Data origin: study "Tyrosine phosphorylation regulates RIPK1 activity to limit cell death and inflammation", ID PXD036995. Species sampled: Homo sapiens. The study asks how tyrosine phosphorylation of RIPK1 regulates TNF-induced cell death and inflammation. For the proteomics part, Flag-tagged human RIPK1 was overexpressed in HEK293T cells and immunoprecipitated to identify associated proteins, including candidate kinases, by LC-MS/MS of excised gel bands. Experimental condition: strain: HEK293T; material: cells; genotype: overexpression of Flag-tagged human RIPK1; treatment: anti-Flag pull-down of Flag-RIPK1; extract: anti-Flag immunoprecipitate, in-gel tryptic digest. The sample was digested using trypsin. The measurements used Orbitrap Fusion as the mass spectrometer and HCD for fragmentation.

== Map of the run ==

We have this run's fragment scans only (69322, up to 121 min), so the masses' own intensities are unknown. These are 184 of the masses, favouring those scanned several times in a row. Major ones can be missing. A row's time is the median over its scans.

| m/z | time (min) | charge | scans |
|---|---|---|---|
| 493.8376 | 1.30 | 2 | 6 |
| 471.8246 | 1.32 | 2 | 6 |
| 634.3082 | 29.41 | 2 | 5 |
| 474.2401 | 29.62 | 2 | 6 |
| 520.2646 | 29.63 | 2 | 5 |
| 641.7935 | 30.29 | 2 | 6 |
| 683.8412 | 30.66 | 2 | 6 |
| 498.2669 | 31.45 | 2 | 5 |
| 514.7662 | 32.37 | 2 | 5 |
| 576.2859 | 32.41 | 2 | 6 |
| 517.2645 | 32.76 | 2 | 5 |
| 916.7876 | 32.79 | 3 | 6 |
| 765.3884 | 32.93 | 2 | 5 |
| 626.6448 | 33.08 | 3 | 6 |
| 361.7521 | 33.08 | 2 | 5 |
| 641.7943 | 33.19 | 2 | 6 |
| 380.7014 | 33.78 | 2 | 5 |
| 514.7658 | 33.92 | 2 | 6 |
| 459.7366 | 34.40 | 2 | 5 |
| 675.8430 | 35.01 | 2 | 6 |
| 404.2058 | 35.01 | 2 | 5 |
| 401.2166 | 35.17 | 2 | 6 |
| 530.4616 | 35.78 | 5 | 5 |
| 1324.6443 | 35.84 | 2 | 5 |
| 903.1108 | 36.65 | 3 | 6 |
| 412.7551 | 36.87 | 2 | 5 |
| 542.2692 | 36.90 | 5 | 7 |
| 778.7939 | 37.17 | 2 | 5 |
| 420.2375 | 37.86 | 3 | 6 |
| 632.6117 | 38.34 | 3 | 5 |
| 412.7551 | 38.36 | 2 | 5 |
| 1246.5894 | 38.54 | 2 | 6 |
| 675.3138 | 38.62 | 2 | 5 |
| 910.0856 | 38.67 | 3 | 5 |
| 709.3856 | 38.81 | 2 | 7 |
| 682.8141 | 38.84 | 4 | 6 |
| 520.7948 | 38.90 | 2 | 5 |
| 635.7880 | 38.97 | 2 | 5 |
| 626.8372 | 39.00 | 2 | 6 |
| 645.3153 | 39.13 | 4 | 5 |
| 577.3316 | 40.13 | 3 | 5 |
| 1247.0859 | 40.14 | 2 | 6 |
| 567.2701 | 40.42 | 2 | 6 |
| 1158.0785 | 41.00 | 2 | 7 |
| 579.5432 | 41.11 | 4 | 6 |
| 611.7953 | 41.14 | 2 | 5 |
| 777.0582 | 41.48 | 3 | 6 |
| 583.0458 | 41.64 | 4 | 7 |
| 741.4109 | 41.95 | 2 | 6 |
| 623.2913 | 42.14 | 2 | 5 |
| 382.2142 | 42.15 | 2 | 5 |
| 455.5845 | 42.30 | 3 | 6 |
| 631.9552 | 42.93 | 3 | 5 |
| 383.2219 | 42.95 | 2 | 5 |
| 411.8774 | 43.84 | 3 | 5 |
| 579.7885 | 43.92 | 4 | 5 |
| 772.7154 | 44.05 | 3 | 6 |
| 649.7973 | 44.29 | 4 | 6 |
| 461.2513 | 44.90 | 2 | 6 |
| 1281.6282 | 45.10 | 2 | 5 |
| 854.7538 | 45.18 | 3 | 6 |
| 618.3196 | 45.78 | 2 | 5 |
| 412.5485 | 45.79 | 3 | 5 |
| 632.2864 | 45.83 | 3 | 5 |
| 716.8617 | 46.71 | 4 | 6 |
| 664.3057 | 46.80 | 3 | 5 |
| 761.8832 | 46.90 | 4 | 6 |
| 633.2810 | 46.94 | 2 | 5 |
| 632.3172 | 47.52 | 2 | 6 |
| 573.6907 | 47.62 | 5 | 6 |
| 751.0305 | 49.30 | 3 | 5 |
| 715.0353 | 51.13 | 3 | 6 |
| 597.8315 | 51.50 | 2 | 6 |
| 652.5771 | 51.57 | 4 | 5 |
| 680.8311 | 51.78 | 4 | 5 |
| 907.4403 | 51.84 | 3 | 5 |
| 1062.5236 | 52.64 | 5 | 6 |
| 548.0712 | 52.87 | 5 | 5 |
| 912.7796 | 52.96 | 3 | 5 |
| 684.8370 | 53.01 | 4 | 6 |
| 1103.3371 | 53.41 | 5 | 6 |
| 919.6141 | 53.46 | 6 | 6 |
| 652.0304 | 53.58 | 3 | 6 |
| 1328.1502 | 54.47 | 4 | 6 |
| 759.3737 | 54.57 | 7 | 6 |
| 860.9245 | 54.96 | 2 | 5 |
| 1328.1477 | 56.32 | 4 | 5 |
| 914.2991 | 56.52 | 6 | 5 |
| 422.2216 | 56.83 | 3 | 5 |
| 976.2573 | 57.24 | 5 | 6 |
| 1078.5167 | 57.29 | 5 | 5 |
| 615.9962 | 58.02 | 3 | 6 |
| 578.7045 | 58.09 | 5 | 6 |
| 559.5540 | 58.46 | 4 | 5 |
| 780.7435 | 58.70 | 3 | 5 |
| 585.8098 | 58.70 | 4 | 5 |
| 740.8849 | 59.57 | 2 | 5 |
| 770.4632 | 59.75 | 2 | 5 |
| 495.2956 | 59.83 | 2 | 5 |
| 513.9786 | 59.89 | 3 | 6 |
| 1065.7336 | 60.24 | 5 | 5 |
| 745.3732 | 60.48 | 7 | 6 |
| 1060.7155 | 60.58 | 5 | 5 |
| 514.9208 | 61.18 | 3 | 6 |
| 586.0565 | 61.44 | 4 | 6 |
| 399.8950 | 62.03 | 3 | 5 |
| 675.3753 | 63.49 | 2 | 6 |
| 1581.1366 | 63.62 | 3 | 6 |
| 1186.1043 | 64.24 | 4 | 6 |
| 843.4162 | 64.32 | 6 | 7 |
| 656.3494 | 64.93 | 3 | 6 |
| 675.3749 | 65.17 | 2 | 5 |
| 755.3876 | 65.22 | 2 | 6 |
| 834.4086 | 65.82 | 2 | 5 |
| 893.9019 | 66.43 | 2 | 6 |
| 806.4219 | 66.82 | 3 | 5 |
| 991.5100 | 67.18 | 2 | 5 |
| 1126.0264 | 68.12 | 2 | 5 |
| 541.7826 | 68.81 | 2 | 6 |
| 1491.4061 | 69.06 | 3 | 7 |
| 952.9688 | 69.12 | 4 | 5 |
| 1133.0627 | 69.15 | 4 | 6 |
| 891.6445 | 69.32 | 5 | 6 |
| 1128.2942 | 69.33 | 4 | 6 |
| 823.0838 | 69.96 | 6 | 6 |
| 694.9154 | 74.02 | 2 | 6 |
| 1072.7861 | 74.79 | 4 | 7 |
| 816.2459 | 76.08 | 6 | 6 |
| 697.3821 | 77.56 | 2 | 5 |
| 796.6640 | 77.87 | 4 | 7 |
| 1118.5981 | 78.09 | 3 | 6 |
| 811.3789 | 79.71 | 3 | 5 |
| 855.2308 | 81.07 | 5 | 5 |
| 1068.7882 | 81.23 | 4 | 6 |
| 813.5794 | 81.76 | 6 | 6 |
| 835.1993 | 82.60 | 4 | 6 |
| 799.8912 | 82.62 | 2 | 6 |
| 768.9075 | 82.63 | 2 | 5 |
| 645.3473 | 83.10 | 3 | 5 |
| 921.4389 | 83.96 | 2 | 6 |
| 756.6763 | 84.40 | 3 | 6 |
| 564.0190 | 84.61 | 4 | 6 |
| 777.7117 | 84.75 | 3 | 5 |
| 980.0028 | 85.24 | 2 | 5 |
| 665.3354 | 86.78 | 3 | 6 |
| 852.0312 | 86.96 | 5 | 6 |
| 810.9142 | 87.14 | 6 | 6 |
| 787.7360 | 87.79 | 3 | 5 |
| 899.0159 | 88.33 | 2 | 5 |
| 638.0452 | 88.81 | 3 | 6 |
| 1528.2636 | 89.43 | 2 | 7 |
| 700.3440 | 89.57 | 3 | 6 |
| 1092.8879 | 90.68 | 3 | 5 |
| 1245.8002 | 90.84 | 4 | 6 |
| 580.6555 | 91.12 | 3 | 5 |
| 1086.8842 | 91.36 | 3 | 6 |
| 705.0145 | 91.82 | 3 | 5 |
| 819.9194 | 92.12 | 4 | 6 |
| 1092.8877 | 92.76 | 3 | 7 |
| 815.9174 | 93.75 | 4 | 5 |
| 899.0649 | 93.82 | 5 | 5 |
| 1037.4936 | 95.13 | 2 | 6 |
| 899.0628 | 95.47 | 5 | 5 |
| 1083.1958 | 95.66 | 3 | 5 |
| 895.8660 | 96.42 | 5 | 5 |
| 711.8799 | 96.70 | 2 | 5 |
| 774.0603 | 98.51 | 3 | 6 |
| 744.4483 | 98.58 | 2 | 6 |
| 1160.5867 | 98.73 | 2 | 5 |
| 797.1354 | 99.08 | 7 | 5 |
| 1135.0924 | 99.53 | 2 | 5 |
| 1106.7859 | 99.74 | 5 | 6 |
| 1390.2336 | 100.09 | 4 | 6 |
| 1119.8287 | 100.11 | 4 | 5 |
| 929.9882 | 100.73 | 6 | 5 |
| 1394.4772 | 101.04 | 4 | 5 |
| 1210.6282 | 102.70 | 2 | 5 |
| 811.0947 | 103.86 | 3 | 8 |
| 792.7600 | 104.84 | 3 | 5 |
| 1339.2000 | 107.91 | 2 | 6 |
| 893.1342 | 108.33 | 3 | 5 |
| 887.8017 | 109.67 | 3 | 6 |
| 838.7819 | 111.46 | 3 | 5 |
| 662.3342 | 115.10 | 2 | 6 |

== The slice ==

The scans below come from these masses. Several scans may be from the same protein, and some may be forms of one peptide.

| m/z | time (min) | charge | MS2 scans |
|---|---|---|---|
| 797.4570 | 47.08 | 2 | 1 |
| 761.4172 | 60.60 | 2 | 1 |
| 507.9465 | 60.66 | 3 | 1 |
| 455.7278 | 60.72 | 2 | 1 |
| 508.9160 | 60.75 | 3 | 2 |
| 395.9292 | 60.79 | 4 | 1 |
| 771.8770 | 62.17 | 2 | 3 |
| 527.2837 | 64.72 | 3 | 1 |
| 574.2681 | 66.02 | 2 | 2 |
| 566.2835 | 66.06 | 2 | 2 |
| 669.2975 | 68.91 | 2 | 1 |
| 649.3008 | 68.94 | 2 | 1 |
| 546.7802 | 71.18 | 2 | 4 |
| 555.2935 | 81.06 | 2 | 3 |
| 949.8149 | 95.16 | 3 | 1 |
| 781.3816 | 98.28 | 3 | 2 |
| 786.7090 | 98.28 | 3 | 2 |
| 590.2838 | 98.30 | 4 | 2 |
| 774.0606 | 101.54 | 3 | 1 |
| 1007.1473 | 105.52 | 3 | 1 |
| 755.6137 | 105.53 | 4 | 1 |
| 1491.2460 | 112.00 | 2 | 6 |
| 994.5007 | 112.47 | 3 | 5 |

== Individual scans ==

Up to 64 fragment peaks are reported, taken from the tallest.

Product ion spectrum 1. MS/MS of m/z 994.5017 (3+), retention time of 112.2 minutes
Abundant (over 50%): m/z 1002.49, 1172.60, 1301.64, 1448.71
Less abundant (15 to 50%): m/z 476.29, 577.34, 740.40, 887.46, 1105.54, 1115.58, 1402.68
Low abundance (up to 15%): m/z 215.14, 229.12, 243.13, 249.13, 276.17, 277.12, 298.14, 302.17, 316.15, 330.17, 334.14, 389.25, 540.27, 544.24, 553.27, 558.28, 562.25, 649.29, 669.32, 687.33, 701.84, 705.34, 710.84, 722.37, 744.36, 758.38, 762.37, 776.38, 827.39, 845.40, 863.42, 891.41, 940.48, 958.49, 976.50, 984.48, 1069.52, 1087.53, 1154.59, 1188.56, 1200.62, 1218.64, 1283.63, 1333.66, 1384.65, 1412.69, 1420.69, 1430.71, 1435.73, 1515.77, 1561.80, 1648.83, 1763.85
Call: TLSSSTQASLEIDSLFEGIDFYTSITR, very high
Protein: Heat shock 70 kDa protein 1A (HSPA1A, P0DMV8)
Fragment matches:
mz,ion
215.14,b(2)
229.12,int ID
243.13,int LE
249.13,int FE-CO
276.17,y(2)
277.12,int FE
298.14,int IDS-H2O
302.17,b(3)
316.15,int IDS
334.14,int FEG
389.25,y(3)
476.29,y(4)
577.34,y(5)
687.33,b(7)-H2O
705.34,b(7)
740.40,y(6)
758.38,b(8)-H2O
776.38,b(8)
845.40,b(9)-H2O
863.42,b(9)
887.46,y(7)
958.49,b(10)-H2O
976.50,b(10)
984.48,y(8)-H2O
1002.49,y(8)
1087.53,b(11)-H2O
1105.54,b(11)
1115.58,y(9)
1154.59,y(10)-H2O
1172.60,y(10)
1200.62,b(12)-H2O
1218.64,b(12)
1283.63,y(11)-H2O
1301.64,y(11)
1333.66,b(13)
1402.68,b(14)-H2O
1420.69,b(14)
1430.71,y(12)-H2O
1448.71,y(12)
1515.77,b(15)-H2O
1561.80,y(13)
1648.83,y(14)
1763.85,y(15)

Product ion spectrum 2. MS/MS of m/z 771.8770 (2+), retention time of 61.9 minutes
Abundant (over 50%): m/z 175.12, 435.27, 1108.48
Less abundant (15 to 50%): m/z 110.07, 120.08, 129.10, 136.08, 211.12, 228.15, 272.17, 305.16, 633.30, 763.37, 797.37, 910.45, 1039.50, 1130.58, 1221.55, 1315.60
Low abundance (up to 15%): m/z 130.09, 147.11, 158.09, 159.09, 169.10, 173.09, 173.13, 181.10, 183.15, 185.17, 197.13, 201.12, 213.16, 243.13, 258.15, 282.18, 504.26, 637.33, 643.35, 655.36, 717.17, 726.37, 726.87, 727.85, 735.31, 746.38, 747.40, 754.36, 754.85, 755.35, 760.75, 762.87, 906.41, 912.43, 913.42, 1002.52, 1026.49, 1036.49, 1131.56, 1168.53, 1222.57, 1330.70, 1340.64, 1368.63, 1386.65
Call: ARFEELC(cam)SDLFR, very high
Protein: Heat shock 70 kDa protein 1A (HSPA1A, P0DMV8) (or a close relative)
Fragment matches:
mz,ion
120.08,immonium F
158.09,y(1)-NH3
175.12,y(1)
211.12,b(2)-NH3
228.15,b(2)
243.13,int EL
305.16,y(2)-NH3
435.27,y(3)
504.26,b(4)
633.30,b(5)
637.33,y(5)
727.85,y(11)-NH3++
746.38,b(6)
762.87,p-H2O++
763.37,p-NH3++
797.37,y(6)
906.41,b(7)
910.45,y(7)
1039.50,y(8)
1108.48,b(9)
1168.53,y(9)
1221.55,b(10)
1315.60,y(10)
1340.64,a(11)
1368.63,b(11)

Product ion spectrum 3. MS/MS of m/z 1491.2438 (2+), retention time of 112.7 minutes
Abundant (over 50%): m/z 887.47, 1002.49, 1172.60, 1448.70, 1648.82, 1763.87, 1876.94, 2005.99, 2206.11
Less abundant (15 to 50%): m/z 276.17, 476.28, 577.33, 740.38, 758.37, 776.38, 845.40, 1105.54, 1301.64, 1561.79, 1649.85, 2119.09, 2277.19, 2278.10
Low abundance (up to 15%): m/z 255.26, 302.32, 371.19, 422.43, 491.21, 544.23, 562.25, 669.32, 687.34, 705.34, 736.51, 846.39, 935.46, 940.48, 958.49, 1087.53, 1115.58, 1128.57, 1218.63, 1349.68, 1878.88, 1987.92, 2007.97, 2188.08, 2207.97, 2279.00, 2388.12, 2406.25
Same neutral mass as scan 1, at another charge. Recurring here: that scan's y(8), y(9), y(10), y(11), y(12), y(13), y(14) and y(15).
Call: TLSSSTQASLEIDSLFEGIDFYTSITR, very high
Protein: Heat shock 70 kDa protein 1A (HSPA1A, P0DMV8)
Fragment matches:
mz,ion
276.17,y(2)
371.19,b(4)-H2O
476.28,y(4)
577.33,y(5)
687.34,b(7)-H2O
705.34,b(7)
758.37,b(8)-H2O
776.38,b(8)
845.40,b(9)-H2O
846.39,b(9)-NH3
887.47,y(7)
958.49,b(10)-H2O
1002.49,y(8)
1087.53,b(11)-H2O
1105.54,b(11)
1115.58,y(9)
1172.60,y(10)
1218.63,b(12)
1301.64,y(11)
1448.70,y(12)
1561.79,y(13)
1648.82,y(14)
1763.87,y(15)
1876.94,y(16)
2005.99,y(17)
2119.09,y(18)
2188.08,y(19)-H2O
2206.11,y(19)
2388.12,b(22)-NH3

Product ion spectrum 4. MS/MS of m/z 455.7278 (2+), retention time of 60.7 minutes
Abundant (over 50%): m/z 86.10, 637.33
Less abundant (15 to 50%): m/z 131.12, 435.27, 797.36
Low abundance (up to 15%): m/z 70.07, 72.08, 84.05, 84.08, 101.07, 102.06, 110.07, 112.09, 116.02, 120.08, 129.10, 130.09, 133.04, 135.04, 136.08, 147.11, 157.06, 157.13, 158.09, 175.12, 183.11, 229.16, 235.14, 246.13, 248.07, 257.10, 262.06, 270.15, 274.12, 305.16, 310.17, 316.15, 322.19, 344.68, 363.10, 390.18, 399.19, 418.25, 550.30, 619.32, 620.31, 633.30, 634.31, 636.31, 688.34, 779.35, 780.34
Relative to scan 2, this peptide measures about 632.30 Da lighter. Recurring here: scan 2's y(1), y(3), y(5) and y(6). Shifted by that mass: scan 2's b(7) to 274.12 (b(2) here).
Call: LC(cam)SDLFR, very high
Protein: Heat shock 70 kDa protein 1A (HSPA1A, P0DMV8) (or a close relative)
Fragment matches:
mz,ion
86.10,immonium L/I
112.09,immonium R-NH3
120.08,immonium F
133.04,immonium C(cam)
158.09,y(1)-NH3
175.12,y(1)
246.13,a(2)
248.07,int C(cam)S
274.12,b(2)
305.16,y(2)-NH3
310.17,y(5)-H2O++
316.15,int SDL
322.19,y(2)
363.10,int C(cam)SD
390.18,y(6)-H2O++
399.19,y(6)++
418.25,y(3)-NH3
435.27,y(3)
550.30,y(4)
619.32,y(5)-H2O
620.31,y(5)-NH3
637.33,y(5)
779.35,y(6)-H2O
780.34,y(6)-NH3
797.36,y(6)

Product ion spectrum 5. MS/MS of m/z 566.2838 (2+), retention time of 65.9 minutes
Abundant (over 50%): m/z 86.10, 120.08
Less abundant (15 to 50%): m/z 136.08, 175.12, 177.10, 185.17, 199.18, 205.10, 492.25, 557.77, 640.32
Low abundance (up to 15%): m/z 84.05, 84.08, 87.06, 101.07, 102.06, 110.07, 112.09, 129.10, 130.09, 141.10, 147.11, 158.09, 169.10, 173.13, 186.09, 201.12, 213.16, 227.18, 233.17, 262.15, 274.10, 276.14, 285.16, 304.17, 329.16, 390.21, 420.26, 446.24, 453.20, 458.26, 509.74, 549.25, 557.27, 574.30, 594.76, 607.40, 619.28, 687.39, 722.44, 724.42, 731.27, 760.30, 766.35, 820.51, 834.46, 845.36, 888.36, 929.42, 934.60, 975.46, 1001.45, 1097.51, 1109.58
Call: LLQDFFNGR with a sodium ion in place of a proton (+21.982 Da); the site is not settled, high
Protein: Heat shock 70 kDa protein 1A (HSPA1A, P0DMV8)
Fragment matches:
mz,ion
84.05,immonium Q-NH3
86.10,immonium L/I
87.06,immonium N
101.07,immonium Q
112.09,immonium R-NH3
120.08,immonium F
158.09,y(1)-NH3
175.12,y(1)
199.18,a(2)
227.18,b(2)
329.16,y(3)-NH3
453.20,y(7)++
492.25,b(4)
509.74,y(8)++
557.27,p-H2O++
557.77,p-NH3++
640.32,y(5)
760.30,y(6)-NH3
888.36,y(7)-NH3
1001.45,y(8)-NH3

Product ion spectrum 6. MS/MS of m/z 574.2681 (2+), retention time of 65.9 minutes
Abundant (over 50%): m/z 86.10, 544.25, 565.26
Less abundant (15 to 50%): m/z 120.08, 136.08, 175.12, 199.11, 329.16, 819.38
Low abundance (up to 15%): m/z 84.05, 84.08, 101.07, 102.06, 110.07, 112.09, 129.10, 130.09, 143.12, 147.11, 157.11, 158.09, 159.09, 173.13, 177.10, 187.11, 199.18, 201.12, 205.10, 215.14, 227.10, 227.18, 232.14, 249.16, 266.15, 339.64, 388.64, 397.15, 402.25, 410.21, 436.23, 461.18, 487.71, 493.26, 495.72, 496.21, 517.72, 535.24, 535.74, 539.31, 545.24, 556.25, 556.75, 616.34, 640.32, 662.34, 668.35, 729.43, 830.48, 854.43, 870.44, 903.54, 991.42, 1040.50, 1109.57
Compared with scan 5, this peptide measures about 15.97 Da heavier. The peaks in common include that scan's b(2), y(1) and y(5). Shifted by that mass, divided by the ion's charge: that scan's y(7)++ to 461.18, y(8)++ to 517.72.
Call: LLQDFFNGR, carrying a calcium ion in place of two protons (+37.947 Da) at an undetermined site, high
Protein: Heat shock 70 kDa protein 1A (HSPA1A, P0DMV8)
Fragment matches:
mz,ion
84.05,immonium Q-NH3
86.10,immonium L/I
101.07,immonium Q
112.09,immonium R-NH3
120.08,immonium F
157.11,y(1)-H2O
158.09,y(1)-NH3
175.12,y(1)
199.18,a(2)
227.18,b(2)
232.14,y(2)
329.16,y(3)-NH3
388.64,y(6)-NH3++
397.15,y(6)++
461.18,y(7)++
493.26,y(4)
517.72,y(8)++
565.26,p-H2O++
640.32,y(5)

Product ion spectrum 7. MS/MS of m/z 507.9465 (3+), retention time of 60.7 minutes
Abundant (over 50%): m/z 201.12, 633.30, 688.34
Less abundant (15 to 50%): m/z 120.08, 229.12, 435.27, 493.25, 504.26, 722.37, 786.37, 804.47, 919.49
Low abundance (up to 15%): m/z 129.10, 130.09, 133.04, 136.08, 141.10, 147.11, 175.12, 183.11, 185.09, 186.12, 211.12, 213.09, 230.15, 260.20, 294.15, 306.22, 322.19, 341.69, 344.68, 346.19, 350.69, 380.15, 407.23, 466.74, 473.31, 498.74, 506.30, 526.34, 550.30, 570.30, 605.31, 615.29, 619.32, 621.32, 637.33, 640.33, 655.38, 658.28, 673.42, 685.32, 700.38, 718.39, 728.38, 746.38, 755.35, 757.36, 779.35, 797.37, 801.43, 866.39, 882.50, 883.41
Call: (cam)-VQKLLQDFFNGR, very low; or VQK(cam)LLQDFFNGR, very low
Same sequence; the site is what is uncertain.
Protein: Heat shock 70 kDa protein 1A (HSPA1A, P0DMV8), if the peptide is right
Fragment matches for the first candidate:
mz,ion
120.08,immonium F
129.10,a(1)
175.12,y(1)
346.19,y(3)
493.25,y(4)
498.74,y(8)++
526.34,b(4)
637.33,b(10)-NH3++
640.33,y(5)
755.35,y(6)
866.39,y(7)-NH3
882.50,b(7)
883.41,y(7)

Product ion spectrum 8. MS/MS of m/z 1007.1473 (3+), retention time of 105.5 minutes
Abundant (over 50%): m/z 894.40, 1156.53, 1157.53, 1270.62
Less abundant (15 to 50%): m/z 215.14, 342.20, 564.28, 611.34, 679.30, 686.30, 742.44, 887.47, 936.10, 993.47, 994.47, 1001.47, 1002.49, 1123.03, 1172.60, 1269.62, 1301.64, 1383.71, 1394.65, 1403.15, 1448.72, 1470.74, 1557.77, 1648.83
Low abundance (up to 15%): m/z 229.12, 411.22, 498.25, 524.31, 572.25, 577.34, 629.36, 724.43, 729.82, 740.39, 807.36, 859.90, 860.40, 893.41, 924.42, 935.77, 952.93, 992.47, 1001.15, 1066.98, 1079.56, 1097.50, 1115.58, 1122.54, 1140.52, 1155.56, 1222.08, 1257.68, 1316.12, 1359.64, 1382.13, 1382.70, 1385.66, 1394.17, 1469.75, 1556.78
Relative to scan 1, this peptide measures about 37.94 Da heavier. The peaks in common include scan 1's y(6), y(7), y(8), y(9), y(10), y(11), y(12) and y(14).
Call: TLSSSTQASLEIDSLFEGIDFYTSITR plus a calcium ion in place of two protons (+37.947 Da), site not determined, high
Protein: Heat shock 70 kDa protein 1A (HSPA1A, P0DMV8)
Fragment matches:
mz,ion
215.14,b(2)
577.34,y(5)
740.39,y(6)
887.47,y(7)
935.77,y(25)+++
936.10,y(25)+++ 13C
1001.15,p-H2O+++
1001.47,p-NH3+++
1002.49,y(8)
1115.58,y(9)
1122.54,y(19)++
1172.60,y(10)
1222.08,y(21)++
1301.64,y(11)
1316.12,y(23)++
1359.64,y(24)++
1394.65,y(25)-NH3++
1403.15,y(25)++
1448.72,y(12)
1648.83,y(14)

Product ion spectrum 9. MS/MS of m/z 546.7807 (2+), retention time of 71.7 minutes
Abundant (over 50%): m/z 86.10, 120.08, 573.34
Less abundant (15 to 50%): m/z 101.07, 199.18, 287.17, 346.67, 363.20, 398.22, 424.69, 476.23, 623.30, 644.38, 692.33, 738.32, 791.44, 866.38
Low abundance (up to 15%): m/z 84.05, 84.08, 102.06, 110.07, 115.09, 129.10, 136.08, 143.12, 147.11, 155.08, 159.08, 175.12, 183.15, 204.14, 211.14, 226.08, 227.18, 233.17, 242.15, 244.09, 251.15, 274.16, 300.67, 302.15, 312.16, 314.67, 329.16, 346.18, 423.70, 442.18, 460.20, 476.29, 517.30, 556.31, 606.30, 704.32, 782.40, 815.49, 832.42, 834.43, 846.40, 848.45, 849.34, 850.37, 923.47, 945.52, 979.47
Call: LLQDFFN(-nh3)GR, moderate
Protein: Heat shock 70 kDa protein 1A (HSPA1A, P0DMV8), if the peptide is right
Fragment matches:
mz,ion
84.05,immonium Q-NH3
86.10,immonium L/I
101.07,immonium Q
120.08,immonium F
175.12,y(1)
199.18,a(2)
227.18,b(2)
242.15,int LQ
244.09,int QD
312.16,y(5)++
329.16,y(3)
424.69,y(7)-H2O++
476.23,y(4)
623.30,y(5)
738.32,y(6)
866.38,y(7)
979.47,y(8)

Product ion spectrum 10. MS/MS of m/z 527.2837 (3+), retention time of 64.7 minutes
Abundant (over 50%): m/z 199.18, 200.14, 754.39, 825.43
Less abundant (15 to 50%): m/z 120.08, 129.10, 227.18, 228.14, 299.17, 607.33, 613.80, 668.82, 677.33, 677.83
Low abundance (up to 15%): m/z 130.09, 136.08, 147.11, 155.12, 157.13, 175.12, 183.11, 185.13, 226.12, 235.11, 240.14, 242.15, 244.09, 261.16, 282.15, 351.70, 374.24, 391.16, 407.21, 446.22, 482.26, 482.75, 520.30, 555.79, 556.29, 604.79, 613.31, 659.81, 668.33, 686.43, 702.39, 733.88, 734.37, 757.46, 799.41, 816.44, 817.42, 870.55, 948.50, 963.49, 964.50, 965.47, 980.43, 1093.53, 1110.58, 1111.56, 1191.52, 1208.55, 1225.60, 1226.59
Compared with scan 6, this peptide measures about 432.31 Da heavier. The peaks in common include that scan's b(2). Moved by the same mass, divided by the ion's charge: scan 6's y(6)++ to 613.31 (y(10)++ here), y(7)++ to 677.33 (y(11)++ here), y(8)++ to 733.88 (y(12)++ here).
Call: LLQDFFNGRDLNK, very high
Protein: Heat shock 70 kDa protein 1A (HSPA1A, P0DMV8)
Fragment matches:
mz,ion
120.08,immonium F
129.10,y(1)-H2O
130.09,y(1)-NH3
147.11,y(1)
199.18,a(2)
227.18,b(2)
261.16,y(2)
351.70,y(6)++
374.24,y(3)
391.16,int QDF
482.26,y(8)++
555.79,y(9)++
556.29,y(9)++ 13C
604.79,y(10)-NH3++
613.31,y(10)++
668.33,y(11)-H2O++
668.82,y(11)-NH3++
677.33,y(11)++
677.83,y(11)++ 13C
702.39,y(6)
733.88,y(12)++
799.41,y(7)-NH3
816.44,y(7)
1110.58,y(9)
1225.60,y(10)
1226.59,y(10) 13C

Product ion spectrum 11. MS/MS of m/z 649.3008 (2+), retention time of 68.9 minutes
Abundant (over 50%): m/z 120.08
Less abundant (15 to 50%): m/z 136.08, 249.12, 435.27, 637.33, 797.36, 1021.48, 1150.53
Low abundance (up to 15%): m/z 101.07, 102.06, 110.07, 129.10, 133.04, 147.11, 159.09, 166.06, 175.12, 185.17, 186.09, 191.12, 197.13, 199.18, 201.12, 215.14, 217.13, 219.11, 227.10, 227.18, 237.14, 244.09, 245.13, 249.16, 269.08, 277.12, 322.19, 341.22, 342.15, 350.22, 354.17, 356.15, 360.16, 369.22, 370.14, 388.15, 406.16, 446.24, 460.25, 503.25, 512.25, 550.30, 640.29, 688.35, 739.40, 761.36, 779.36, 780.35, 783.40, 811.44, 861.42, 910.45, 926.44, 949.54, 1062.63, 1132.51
Against scan 2, the neutral mass is about 245.15 Da lighter. The peaks in common include that scan's y(1), y(3), y(5), y(6) and y(7). Shifted by that mass: that scan's b(5) to 388.15 (b(3) here).
Call: FEE(-h2o)LC(cam)SDLFR, high
Protein: Heat shock 70 kDa protein 1A (HSPA1A, P0DMV8) (or a close relative)
Fragment matches:
mz,ion
102.06,immonium E
120.08,immonium F
133.04,immonium C(cam)
175.12,y(1)
249.12,a(2)
277.12,b(2)
322.19,y(2)
354.17,int EE(-h2o)L
360.16,a(3)
370.14,b(3)-H2O
388.15,b(3)
435.27,y(3)
550.30,y(4)
637.33,y(5)
640.29,p-H2O++
797.36,y(6)
910.45,y(7)
1021.48,y(8)
1132.51,y(9)-H2O
1150.53,y(9)

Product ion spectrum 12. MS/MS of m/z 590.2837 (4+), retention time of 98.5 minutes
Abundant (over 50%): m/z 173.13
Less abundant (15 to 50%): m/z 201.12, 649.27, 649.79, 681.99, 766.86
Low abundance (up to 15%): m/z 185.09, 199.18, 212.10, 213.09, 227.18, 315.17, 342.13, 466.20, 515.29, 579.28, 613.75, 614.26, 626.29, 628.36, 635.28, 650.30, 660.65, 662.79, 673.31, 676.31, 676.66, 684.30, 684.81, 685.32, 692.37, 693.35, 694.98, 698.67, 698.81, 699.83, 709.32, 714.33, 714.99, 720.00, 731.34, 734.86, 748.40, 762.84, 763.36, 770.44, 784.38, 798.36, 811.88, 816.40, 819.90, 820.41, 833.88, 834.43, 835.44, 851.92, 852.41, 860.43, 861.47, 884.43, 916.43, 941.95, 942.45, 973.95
Call: no confident match

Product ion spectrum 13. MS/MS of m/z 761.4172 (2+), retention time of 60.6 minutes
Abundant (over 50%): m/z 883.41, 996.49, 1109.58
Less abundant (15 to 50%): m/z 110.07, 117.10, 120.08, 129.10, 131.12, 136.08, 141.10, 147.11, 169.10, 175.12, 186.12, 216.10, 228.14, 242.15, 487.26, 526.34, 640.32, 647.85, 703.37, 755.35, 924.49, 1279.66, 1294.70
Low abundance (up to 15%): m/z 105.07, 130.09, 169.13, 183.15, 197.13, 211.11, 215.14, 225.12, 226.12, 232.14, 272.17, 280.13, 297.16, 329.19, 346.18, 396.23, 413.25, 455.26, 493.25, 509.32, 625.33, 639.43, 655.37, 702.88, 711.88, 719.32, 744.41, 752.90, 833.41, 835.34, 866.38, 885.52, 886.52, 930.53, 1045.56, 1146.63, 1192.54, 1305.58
Against scan 6, this peptide measures about 374.30 Da heavier. Shared peaks include scan 6's y(1), y(2), y(4) and y(5).
Call: VQK(cam)LLQDFFNGR, high
Protein: Heat shock 70 kDa protein 1A (HSPA1A, P0DMV8)
Fragment matches:
mz,ion
120.08,immonium F
175.12,y(1)
211.11,b(2)-NH3
228.14,b(2)
232.14,y(2)
242.15,int LQ
346.18,y(3)
396.23,b(3)-NH3
413.25,b(3)
493.25,y(4)
526.34,b(4)
640.32,y(5)
647.85,y(10)++
702.88,y(11)-H2O++
703.37,y(11)-NH3++
711.88,y(11)++
752.90,p-NH3++
755.35,y(6)
866.38,y(7)-NH3
883.41,y(7)
996.49,y(8)
1109.58,y(9)
1294.70,y(10)

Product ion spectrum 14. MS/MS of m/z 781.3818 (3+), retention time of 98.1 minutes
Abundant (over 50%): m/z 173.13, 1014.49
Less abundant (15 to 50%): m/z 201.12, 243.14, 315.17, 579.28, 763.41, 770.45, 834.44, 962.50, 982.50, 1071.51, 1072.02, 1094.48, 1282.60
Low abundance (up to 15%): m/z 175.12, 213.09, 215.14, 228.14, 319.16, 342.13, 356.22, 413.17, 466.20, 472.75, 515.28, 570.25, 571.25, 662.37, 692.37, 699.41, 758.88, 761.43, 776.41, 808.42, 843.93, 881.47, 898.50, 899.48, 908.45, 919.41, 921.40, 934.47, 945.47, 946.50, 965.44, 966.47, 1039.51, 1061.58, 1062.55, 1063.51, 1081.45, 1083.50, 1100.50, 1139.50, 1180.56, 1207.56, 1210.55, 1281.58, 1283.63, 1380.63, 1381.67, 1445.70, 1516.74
Call: no reliable match

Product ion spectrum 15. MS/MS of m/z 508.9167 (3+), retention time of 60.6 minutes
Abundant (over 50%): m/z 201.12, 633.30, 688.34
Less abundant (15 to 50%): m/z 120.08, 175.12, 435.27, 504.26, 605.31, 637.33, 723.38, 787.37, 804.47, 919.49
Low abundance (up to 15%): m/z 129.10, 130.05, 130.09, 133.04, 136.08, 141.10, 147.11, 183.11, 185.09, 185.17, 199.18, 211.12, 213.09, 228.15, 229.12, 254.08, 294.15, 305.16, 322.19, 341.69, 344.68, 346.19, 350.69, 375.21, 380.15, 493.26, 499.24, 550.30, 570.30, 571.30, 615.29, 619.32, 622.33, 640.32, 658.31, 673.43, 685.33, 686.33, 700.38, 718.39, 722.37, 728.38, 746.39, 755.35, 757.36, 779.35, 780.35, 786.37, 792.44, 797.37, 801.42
Relative to scan 2, this peptide measures about 18.01 Da lighter. The peaks in common include that scan's b(2), b(4), y(1), y(3), y(5) and y(6). Shifted by that mass: that scan's b(5) to 615.29, b(6) to 728.38.
Call: ARFEE(-h2o)LC(cam)SDLFR, low; or ARFEELC(cam)S(-h2o)DLFR, very low
Same sequence; the site is what is uncertain.
Protein: Heat shock 70 kDa protein 1A (HSPA1A, P0DMV8) (or a close relative), if the peptide is right
Fragment matches for the first candidate:
mz,ion
120.08,immonium F
133.04,immonium C(cam)
175.12,y(1)
211.12,b(2)-NH3
228.15,b(2)
305.16,y(2)-NH3
322.19,y(2)
375.21,b(3)
435.27,y(3)
504.26,b(4)
550.30,y(4)
615.29,b(5)
619.32,y(5)-H2O
637.33,y(5)
700.38,a(6)
728.38,b(6)
779.35,y(6)-H2O
780.35,y(6)-NH3
797.37,y(6)

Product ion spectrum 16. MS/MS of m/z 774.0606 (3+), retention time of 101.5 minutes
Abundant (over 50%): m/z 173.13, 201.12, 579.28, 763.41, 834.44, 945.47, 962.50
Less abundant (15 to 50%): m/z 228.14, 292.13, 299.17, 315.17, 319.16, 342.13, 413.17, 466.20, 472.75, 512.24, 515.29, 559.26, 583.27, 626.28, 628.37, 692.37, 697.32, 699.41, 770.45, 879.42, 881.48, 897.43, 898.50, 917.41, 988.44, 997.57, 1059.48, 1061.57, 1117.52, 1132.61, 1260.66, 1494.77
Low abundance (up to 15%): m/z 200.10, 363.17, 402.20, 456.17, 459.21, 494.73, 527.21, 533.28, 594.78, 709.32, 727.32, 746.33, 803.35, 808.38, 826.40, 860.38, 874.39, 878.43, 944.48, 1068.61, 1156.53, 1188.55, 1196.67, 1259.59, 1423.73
Call: SINPDEAVAYGAAVQAAILM(ox)GDK, very high
Protein: Heat shock 70 kDa protein 1A (HSPA1A, P0DMV8) (or a close relative)
Fragment matches:
mz,ion
173.13,a(2)
200.10,int QA
201.12,b(2)
228.14,int IN
292.13,int AYG
299.17,int AVQ
315.17,b(3)
319.16,y(3)
342.13,int PDE
363.17,int AYGA
402.20,y(4)-CH4SO
413.17,int PDEA
456.17,int NPDE
466.20,y(4)
472.75,y(9)-H2O++
512.24,int PDEAV
515.29,y(5)-CH4SO
579.28,y(5)
583.27,int PDEAVA
692.37,y(6)
699.41,y(7)-CH4SO
709.32,b(7)-H2O
727.32,b(7)
763.41,y(7)
770.45,y(8)-CH4SO
808.38,b(8)-H2O
826.40,b(8)
834.44,y(8)
879.42,b(9)-H2O
897.43,b(9)
898.50,y(9)-CH4SO
944.48,y(9)-H2O
945.47,y(9)-NH3
962.50,y(9)
997.57,y(10)-CH4SO
1061.57,y(10)
1068.61,y(11)-CH4SO
1117.52,b(11)
1132.61,y(11)
1188.55,b(12)
1196.67,y(13)-CH4SO
1259.59,b(13)
1260.66,y(13)
1423.73,y(14)
1494.77,y(15)

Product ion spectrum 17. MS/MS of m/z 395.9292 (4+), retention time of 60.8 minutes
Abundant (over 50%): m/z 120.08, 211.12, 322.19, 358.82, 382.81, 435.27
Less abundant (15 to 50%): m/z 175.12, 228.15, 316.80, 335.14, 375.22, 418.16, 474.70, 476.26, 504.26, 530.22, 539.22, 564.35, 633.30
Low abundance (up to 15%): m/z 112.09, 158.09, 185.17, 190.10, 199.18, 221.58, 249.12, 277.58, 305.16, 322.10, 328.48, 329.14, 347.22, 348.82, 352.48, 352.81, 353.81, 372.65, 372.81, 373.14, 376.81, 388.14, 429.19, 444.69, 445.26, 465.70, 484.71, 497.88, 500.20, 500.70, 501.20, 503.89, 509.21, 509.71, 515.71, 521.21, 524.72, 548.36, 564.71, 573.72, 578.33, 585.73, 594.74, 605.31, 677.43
Compared with scan 2, this peptide measures about 37.95 Da heavier. The peaks in common include scan 2's b(2), b(4), b(5), y(1) and y(3).
Call: ARFEELC(cam)SDLFR plus a calcium ion in place of two protons (+37.947 Da), site not determined, high
Protein: Heat shock 70 kDa protein 1A (HSPA1A, P0DMV8) (or a close relative)
Fragment matches:
mz,ion
112.09,immonium R-NH3
120.08,immonium F
158.09,y(1)-NH3
175.12,y(1)
211.12,b(2)-NH3
228.15,b(2)
305.16,y(2)-NH3
322.19,y(2)
329.14,y(5)-H2O++
347.22,a(3)
375.22,b(3)
418.16,y(6)++
435.27,y(3)
465.70,y(7)-H2O++
474.70,y(7)++
476.26,a(4)
503.89,y(11)+++
504.26,b(4)
530.22,y(8)-H2O++
539.22,y(8)++
564.71,b(9)-H2O++
573.72,b(9)++
594.74,y(9)-H2O++
605.31,a(5)
633.30,b(5)

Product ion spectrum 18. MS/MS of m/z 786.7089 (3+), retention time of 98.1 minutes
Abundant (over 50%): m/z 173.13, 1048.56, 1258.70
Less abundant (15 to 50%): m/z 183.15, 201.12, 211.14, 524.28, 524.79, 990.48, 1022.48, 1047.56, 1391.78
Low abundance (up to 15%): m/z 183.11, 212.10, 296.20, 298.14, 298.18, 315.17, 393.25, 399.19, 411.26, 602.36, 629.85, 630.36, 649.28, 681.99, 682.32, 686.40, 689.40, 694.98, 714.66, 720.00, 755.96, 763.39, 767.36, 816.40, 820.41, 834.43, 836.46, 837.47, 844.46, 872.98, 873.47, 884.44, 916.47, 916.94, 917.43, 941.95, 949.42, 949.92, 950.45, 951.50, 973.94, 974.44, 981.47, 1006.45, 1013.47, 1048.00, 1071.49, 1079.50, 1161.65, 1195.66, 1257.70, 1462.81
Call: unidentified

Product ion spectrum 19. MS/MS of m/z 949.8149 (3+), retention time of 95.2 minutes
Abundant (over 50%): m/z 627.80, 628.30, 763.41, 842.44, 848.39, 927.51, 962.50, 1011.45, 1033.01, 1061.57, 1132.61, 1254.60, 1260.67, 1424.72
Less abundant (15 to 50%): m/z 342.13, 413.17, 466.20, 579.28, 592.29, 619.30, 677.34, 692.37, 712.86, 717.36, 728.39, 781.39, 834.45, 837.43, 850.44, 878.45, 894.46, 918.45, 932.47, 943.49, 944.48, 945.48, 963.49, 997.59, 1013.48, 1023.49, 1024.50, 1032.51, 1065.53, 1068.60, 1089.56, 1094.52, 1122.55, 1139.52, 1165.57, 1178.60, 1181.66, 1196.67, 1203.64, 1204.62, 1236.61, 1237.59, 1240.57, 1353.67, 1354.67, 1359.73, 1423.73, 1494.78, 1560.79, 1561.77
Relative to scan 16, the neutral mass is about 527.26 Da heavier. Shared peaks include scan 16's y(7), y(8), y(9), y(10), y(11), y(13), y(14) and y(15). Moved by the same mass: that scan's b(2) to 728.39 (b(6) here), b(3) to 842.44 (b(7) here), b(7) to 1254.60 (b(11) here), b(8) to 1353.67 (b(12) here), b(9) to 1424.72 (b(13) here).
Call: DLNK(cam)SINPDEAVAYGAAVQAAILM(ox)GDK, low; or (cam)-DLNKSINPDEAVAYGAAVQAAILM(ox)GDK, very low; or D(cam)LNKSINPDEAVAYGAAVQAAILM(ox)GDK, very low
Same sequence; the site is what is uncertain.
Protein: Heat shock 70 kDa protein 1A (HSPA1A, P0DMV8) (or a close relative), if the peptide is right
Fragment matches for the first candidate:
mz,ion
342.13,int PDE
413.17,int PDEA
466.20,y(4)
579.28,y(5)
592.29,b(10)++
619.30,b(11)-NH3++
627.80,b(11)++
677.34,b(12)++
692.37,y(6)
712.86,b(13)++
728.39,b(6)
763.41,y(7)
834.45,y(8)
842.44,b(7)
945.48,y(9)-NH3
962.50,y(9)
1061.57,y(10)
1132.61,y(11)
1165.57,b(10)-H2O
1196.67,y(13)-CH4SO
1203.64,y(12)
1236.61,b(11)-H2O
1237.59,b(11)-NH3
1254.60,b(11)
1260.67,y(13)
1353.67,b(12)
1354.67,b(12) 13C
1359.73,y(14)-CH4SO
1423.73,y(14)
1424.72,b(13)
1494.78,y(15)

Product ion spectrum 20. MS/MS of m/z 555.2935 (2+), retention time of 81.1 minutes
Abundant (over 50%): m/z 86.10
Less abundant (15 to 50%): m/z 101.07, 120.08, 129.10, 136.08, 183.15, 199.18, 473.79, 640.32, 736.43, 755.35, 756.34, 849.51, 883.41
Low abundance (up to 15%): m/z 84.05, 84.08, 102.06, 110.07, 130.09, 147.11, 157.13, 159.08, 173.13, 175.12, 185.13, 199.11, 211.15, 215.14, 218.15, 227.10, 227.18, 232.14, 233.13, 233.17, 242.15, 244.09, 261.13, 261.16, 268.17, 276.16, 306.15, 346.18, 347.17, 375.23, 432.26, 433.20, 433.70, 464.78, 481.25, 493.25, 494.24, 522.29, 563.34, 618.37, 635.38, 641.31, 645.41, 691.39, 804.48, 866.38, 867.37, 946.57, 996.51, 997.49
Against scan 5, the neutral mass is about 21.98 Da lighter. Shared peaks include that scan's b(2), y(1) and y(5).
Call: LLQDFFNGR, very high
Protein: Heat shock 70 kDa protein 1A (HSPA1A, P0DMV8)
Fragment matches:
mz,ion
84.05,immonium Q-NH3
86.10,immonium L/I
101.07,immonium Q
120.08,immonium F
175.12,y(1)
199.18,a(2)
227.18,b(2)
232.14,y(2)
242.15,int LQ
244.09,int QD
346.18,y(3)
433.20,y(7)-H2O++
433.70,y(7)-NH3++
493.25,y(4)
640.32,y(5)
755.35,y(6)
866.38,y(7)-NH3
883.41,y(7)

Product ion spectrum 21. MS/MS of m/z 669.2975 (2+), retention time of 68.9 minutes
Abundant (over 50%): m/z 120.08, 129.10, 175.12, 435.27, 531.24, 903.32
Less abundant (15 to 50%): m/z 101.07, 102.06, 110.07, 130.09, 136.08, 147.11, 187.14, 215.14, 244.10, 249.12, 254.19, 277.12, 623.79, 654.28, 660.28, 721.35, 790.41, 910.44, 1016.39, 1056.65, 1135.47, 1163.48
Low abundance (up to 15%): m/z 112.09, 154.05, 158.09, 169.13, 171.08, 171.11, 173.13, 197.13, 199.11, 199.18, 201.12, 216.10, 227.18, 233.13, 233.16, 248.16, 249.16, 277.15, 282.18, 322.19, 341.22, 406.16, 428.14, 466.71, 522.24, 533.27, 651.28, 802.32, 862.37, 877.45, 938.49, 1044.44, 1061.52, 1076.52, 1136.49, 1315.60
Call: unidentified

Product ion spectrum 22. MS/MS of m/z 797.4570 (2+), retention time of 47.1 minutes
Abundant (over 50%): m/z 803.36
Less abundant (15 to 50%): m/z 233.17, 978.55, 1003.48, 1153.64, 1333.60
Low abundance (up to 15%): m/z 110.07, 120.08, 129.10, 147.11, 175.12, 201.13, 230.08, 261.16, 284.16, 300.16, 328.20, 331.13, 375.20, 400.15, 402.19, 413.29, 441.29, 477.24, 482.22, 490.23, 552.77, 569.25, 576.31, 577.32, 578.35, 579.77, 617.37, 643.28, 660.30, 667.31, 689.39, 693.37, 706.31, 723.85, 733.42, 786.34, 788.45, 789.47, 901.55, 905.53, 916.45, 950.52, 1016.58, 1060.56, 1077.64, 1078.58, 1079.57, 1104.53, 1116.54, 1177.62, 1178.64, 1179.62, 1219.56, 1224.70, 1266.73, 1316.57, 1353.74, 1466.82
Call: KAQIHDLVLVGGSTR, very high
Protein: Heat shock 70 kDa protein 1A (HSPA1A, P0DMV8)
Fragment matches:
mz,ion
110.07,immonium H
175.12,y(1)
328.20,b(3)
413.29,a(4)
441.29,b(4)
477.24,y(5)
576.31,y(6)
577.32,y(11)++
578.35,b(5)
689.39,y(7)
693.37,b(6)
733.42,y(14)++
788.45,y(8)
901.55,y(9)
905.53,b(8)
1016.58,y(10)
1153.64,y(11)
1266.73,y(12)

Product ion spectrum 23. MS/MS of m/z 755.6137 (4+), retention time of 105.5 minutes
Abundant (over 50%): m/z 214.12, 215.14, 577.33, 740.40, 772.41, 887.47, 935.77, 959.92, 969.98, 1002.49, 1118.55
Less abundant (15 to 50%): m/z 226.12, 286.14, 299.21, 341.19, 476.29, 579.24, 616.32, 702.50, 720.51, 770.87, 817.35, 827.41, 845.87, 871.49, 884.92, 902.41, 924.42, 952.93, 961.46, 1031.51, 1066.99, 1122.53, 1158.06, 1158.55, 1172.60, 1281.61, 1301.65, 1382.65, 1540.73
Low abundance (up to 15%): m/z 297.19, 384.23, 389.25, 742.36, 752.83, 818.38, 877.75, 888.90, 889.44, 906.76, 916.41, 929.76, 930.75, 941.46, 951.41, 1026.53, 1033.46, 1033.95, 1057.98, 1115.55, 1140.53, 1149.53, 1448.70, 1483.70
Call: TLSSSTQASLEIDSLFEGIDFYTSITR with a potassium ion in place of a proton (+37.956 Da) (unlocalised), low
Protein: Heat shock 70 kDa protein 1A (HSPA1A, P0DMV8), if the peptide is right
Fragment matches:
mz,ion
215.14,b(2)
286.14,int GID
389.25,y(3)
476.29,y(4)
577.33,y(5)
740.40,y(6)
887.47,y(7)
1002.49,y(8)
1122.53,y(19)++
1158.06,y(20)++
1172.60,y(10)
1301.65,y(11)
1448.70,y(12)

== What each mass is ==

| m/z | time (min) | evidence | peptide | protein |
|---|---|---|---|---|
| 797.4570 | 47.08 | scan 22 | KAQIHDLVLVGGSTR | HSPA1A |
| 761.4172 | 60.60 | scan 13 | VQK(cam)LLQDFFNGR | HSPA1A |
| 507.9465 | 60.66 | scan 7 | (cam)-VQKLLQDFFNGR (only a guess) | HSPA1A, if the peptide is right |
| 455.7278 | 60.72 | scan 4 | LC(cam)SDLFR | HSPA1A (or a close relative) |
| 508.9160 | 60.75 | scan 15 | ARFEE(-h2o)LC(cam)SDLFR (uncertain) | HSPA1A (or a close relative), if the peptide is right |
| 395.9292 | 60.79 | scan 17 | ARFEELC(cam)SDLFR with a calcium ion in place of two protons (+37.947 Da); the site is not settled | HSPA1A (or a close relative) |
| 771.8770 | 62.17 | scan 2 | ARFEELC(cam)SDLFR | HSPA1A (or a close relative) |
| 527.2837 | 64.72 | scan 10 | LLQDFFNGRDLNK | HSPA1A |
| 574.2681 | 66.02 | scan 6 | LLQDFFNGR with a calcium ion in place of two protons (+37.947 Da) (unlocalised) | HSPA1A |
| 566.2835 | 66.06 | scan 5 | LLQDFFNGR + a sodium ion in place of a proton (+21.982 Da) (site open) | HSPA1A |
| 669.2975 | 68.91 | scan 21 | unknown | - |
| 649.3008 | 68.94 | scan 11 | FEE(-h2o)LC(cam)SDLFR | HSPA1A (or a close relative) |
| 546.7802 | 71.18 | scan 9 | LLQDFFN(-nh3)GR (uncertain) | HSPA1A, if the peptide is right |
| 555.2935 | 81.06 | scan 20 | LLQDFFNGR | HSPA1A |
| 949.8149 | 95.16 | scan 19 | DLNK(cam)SINPDEAVAYGAAVQAAILM(ox)GDK (uncertain) | HSPA1A (or a close relative), if the peptide is right |
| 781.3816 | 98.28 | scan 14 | unknown | - |
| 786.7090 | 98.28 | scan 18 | unknown | - |
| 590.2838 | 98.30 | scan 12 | unknown | - |
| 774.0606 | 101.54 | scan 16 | SINPDEAVAYGAAVQAAILM(ox)GDK | HSPA1A (or a close relative) |
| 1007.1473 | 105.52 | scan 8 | TLSSSTQASLEIDSLFEGIDFYTSITR, carrying a calcium ion in place of two protons (+37.947 Da) at an undetermined site | HSPA1A |
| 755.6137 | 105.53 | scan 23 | TLSSSTQASLEIDSLFEGIDFYTSITR plus a potassium ion in place of a proton (+37.956 Da), site not determined (only a guess) | HSPA1A, if the peptide is right |
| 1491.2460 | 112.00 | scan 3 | TLSSSTQASLEIDSLFEGIDFYTSITR | HSPA1A |
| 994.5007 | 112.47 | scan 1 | TLSSSTQASLEIDSLFEGIDFYTSITR | HSPA1A |

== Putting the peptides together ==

- Scans 1, 2, 3, 4, 5, 6, 8, 10, 11, 13, 16, 17, 20 and 22: 9 peptides of Heat shock 70 kDa protein 1A (HSPA1A, P0DMV8). These scans cover residues 273-311, 328-342 and 346-384 of its 641 residues. 4 of the peptides could also come from a close relative. Scans 7, 9, 15, 19 and 23 may belong here too.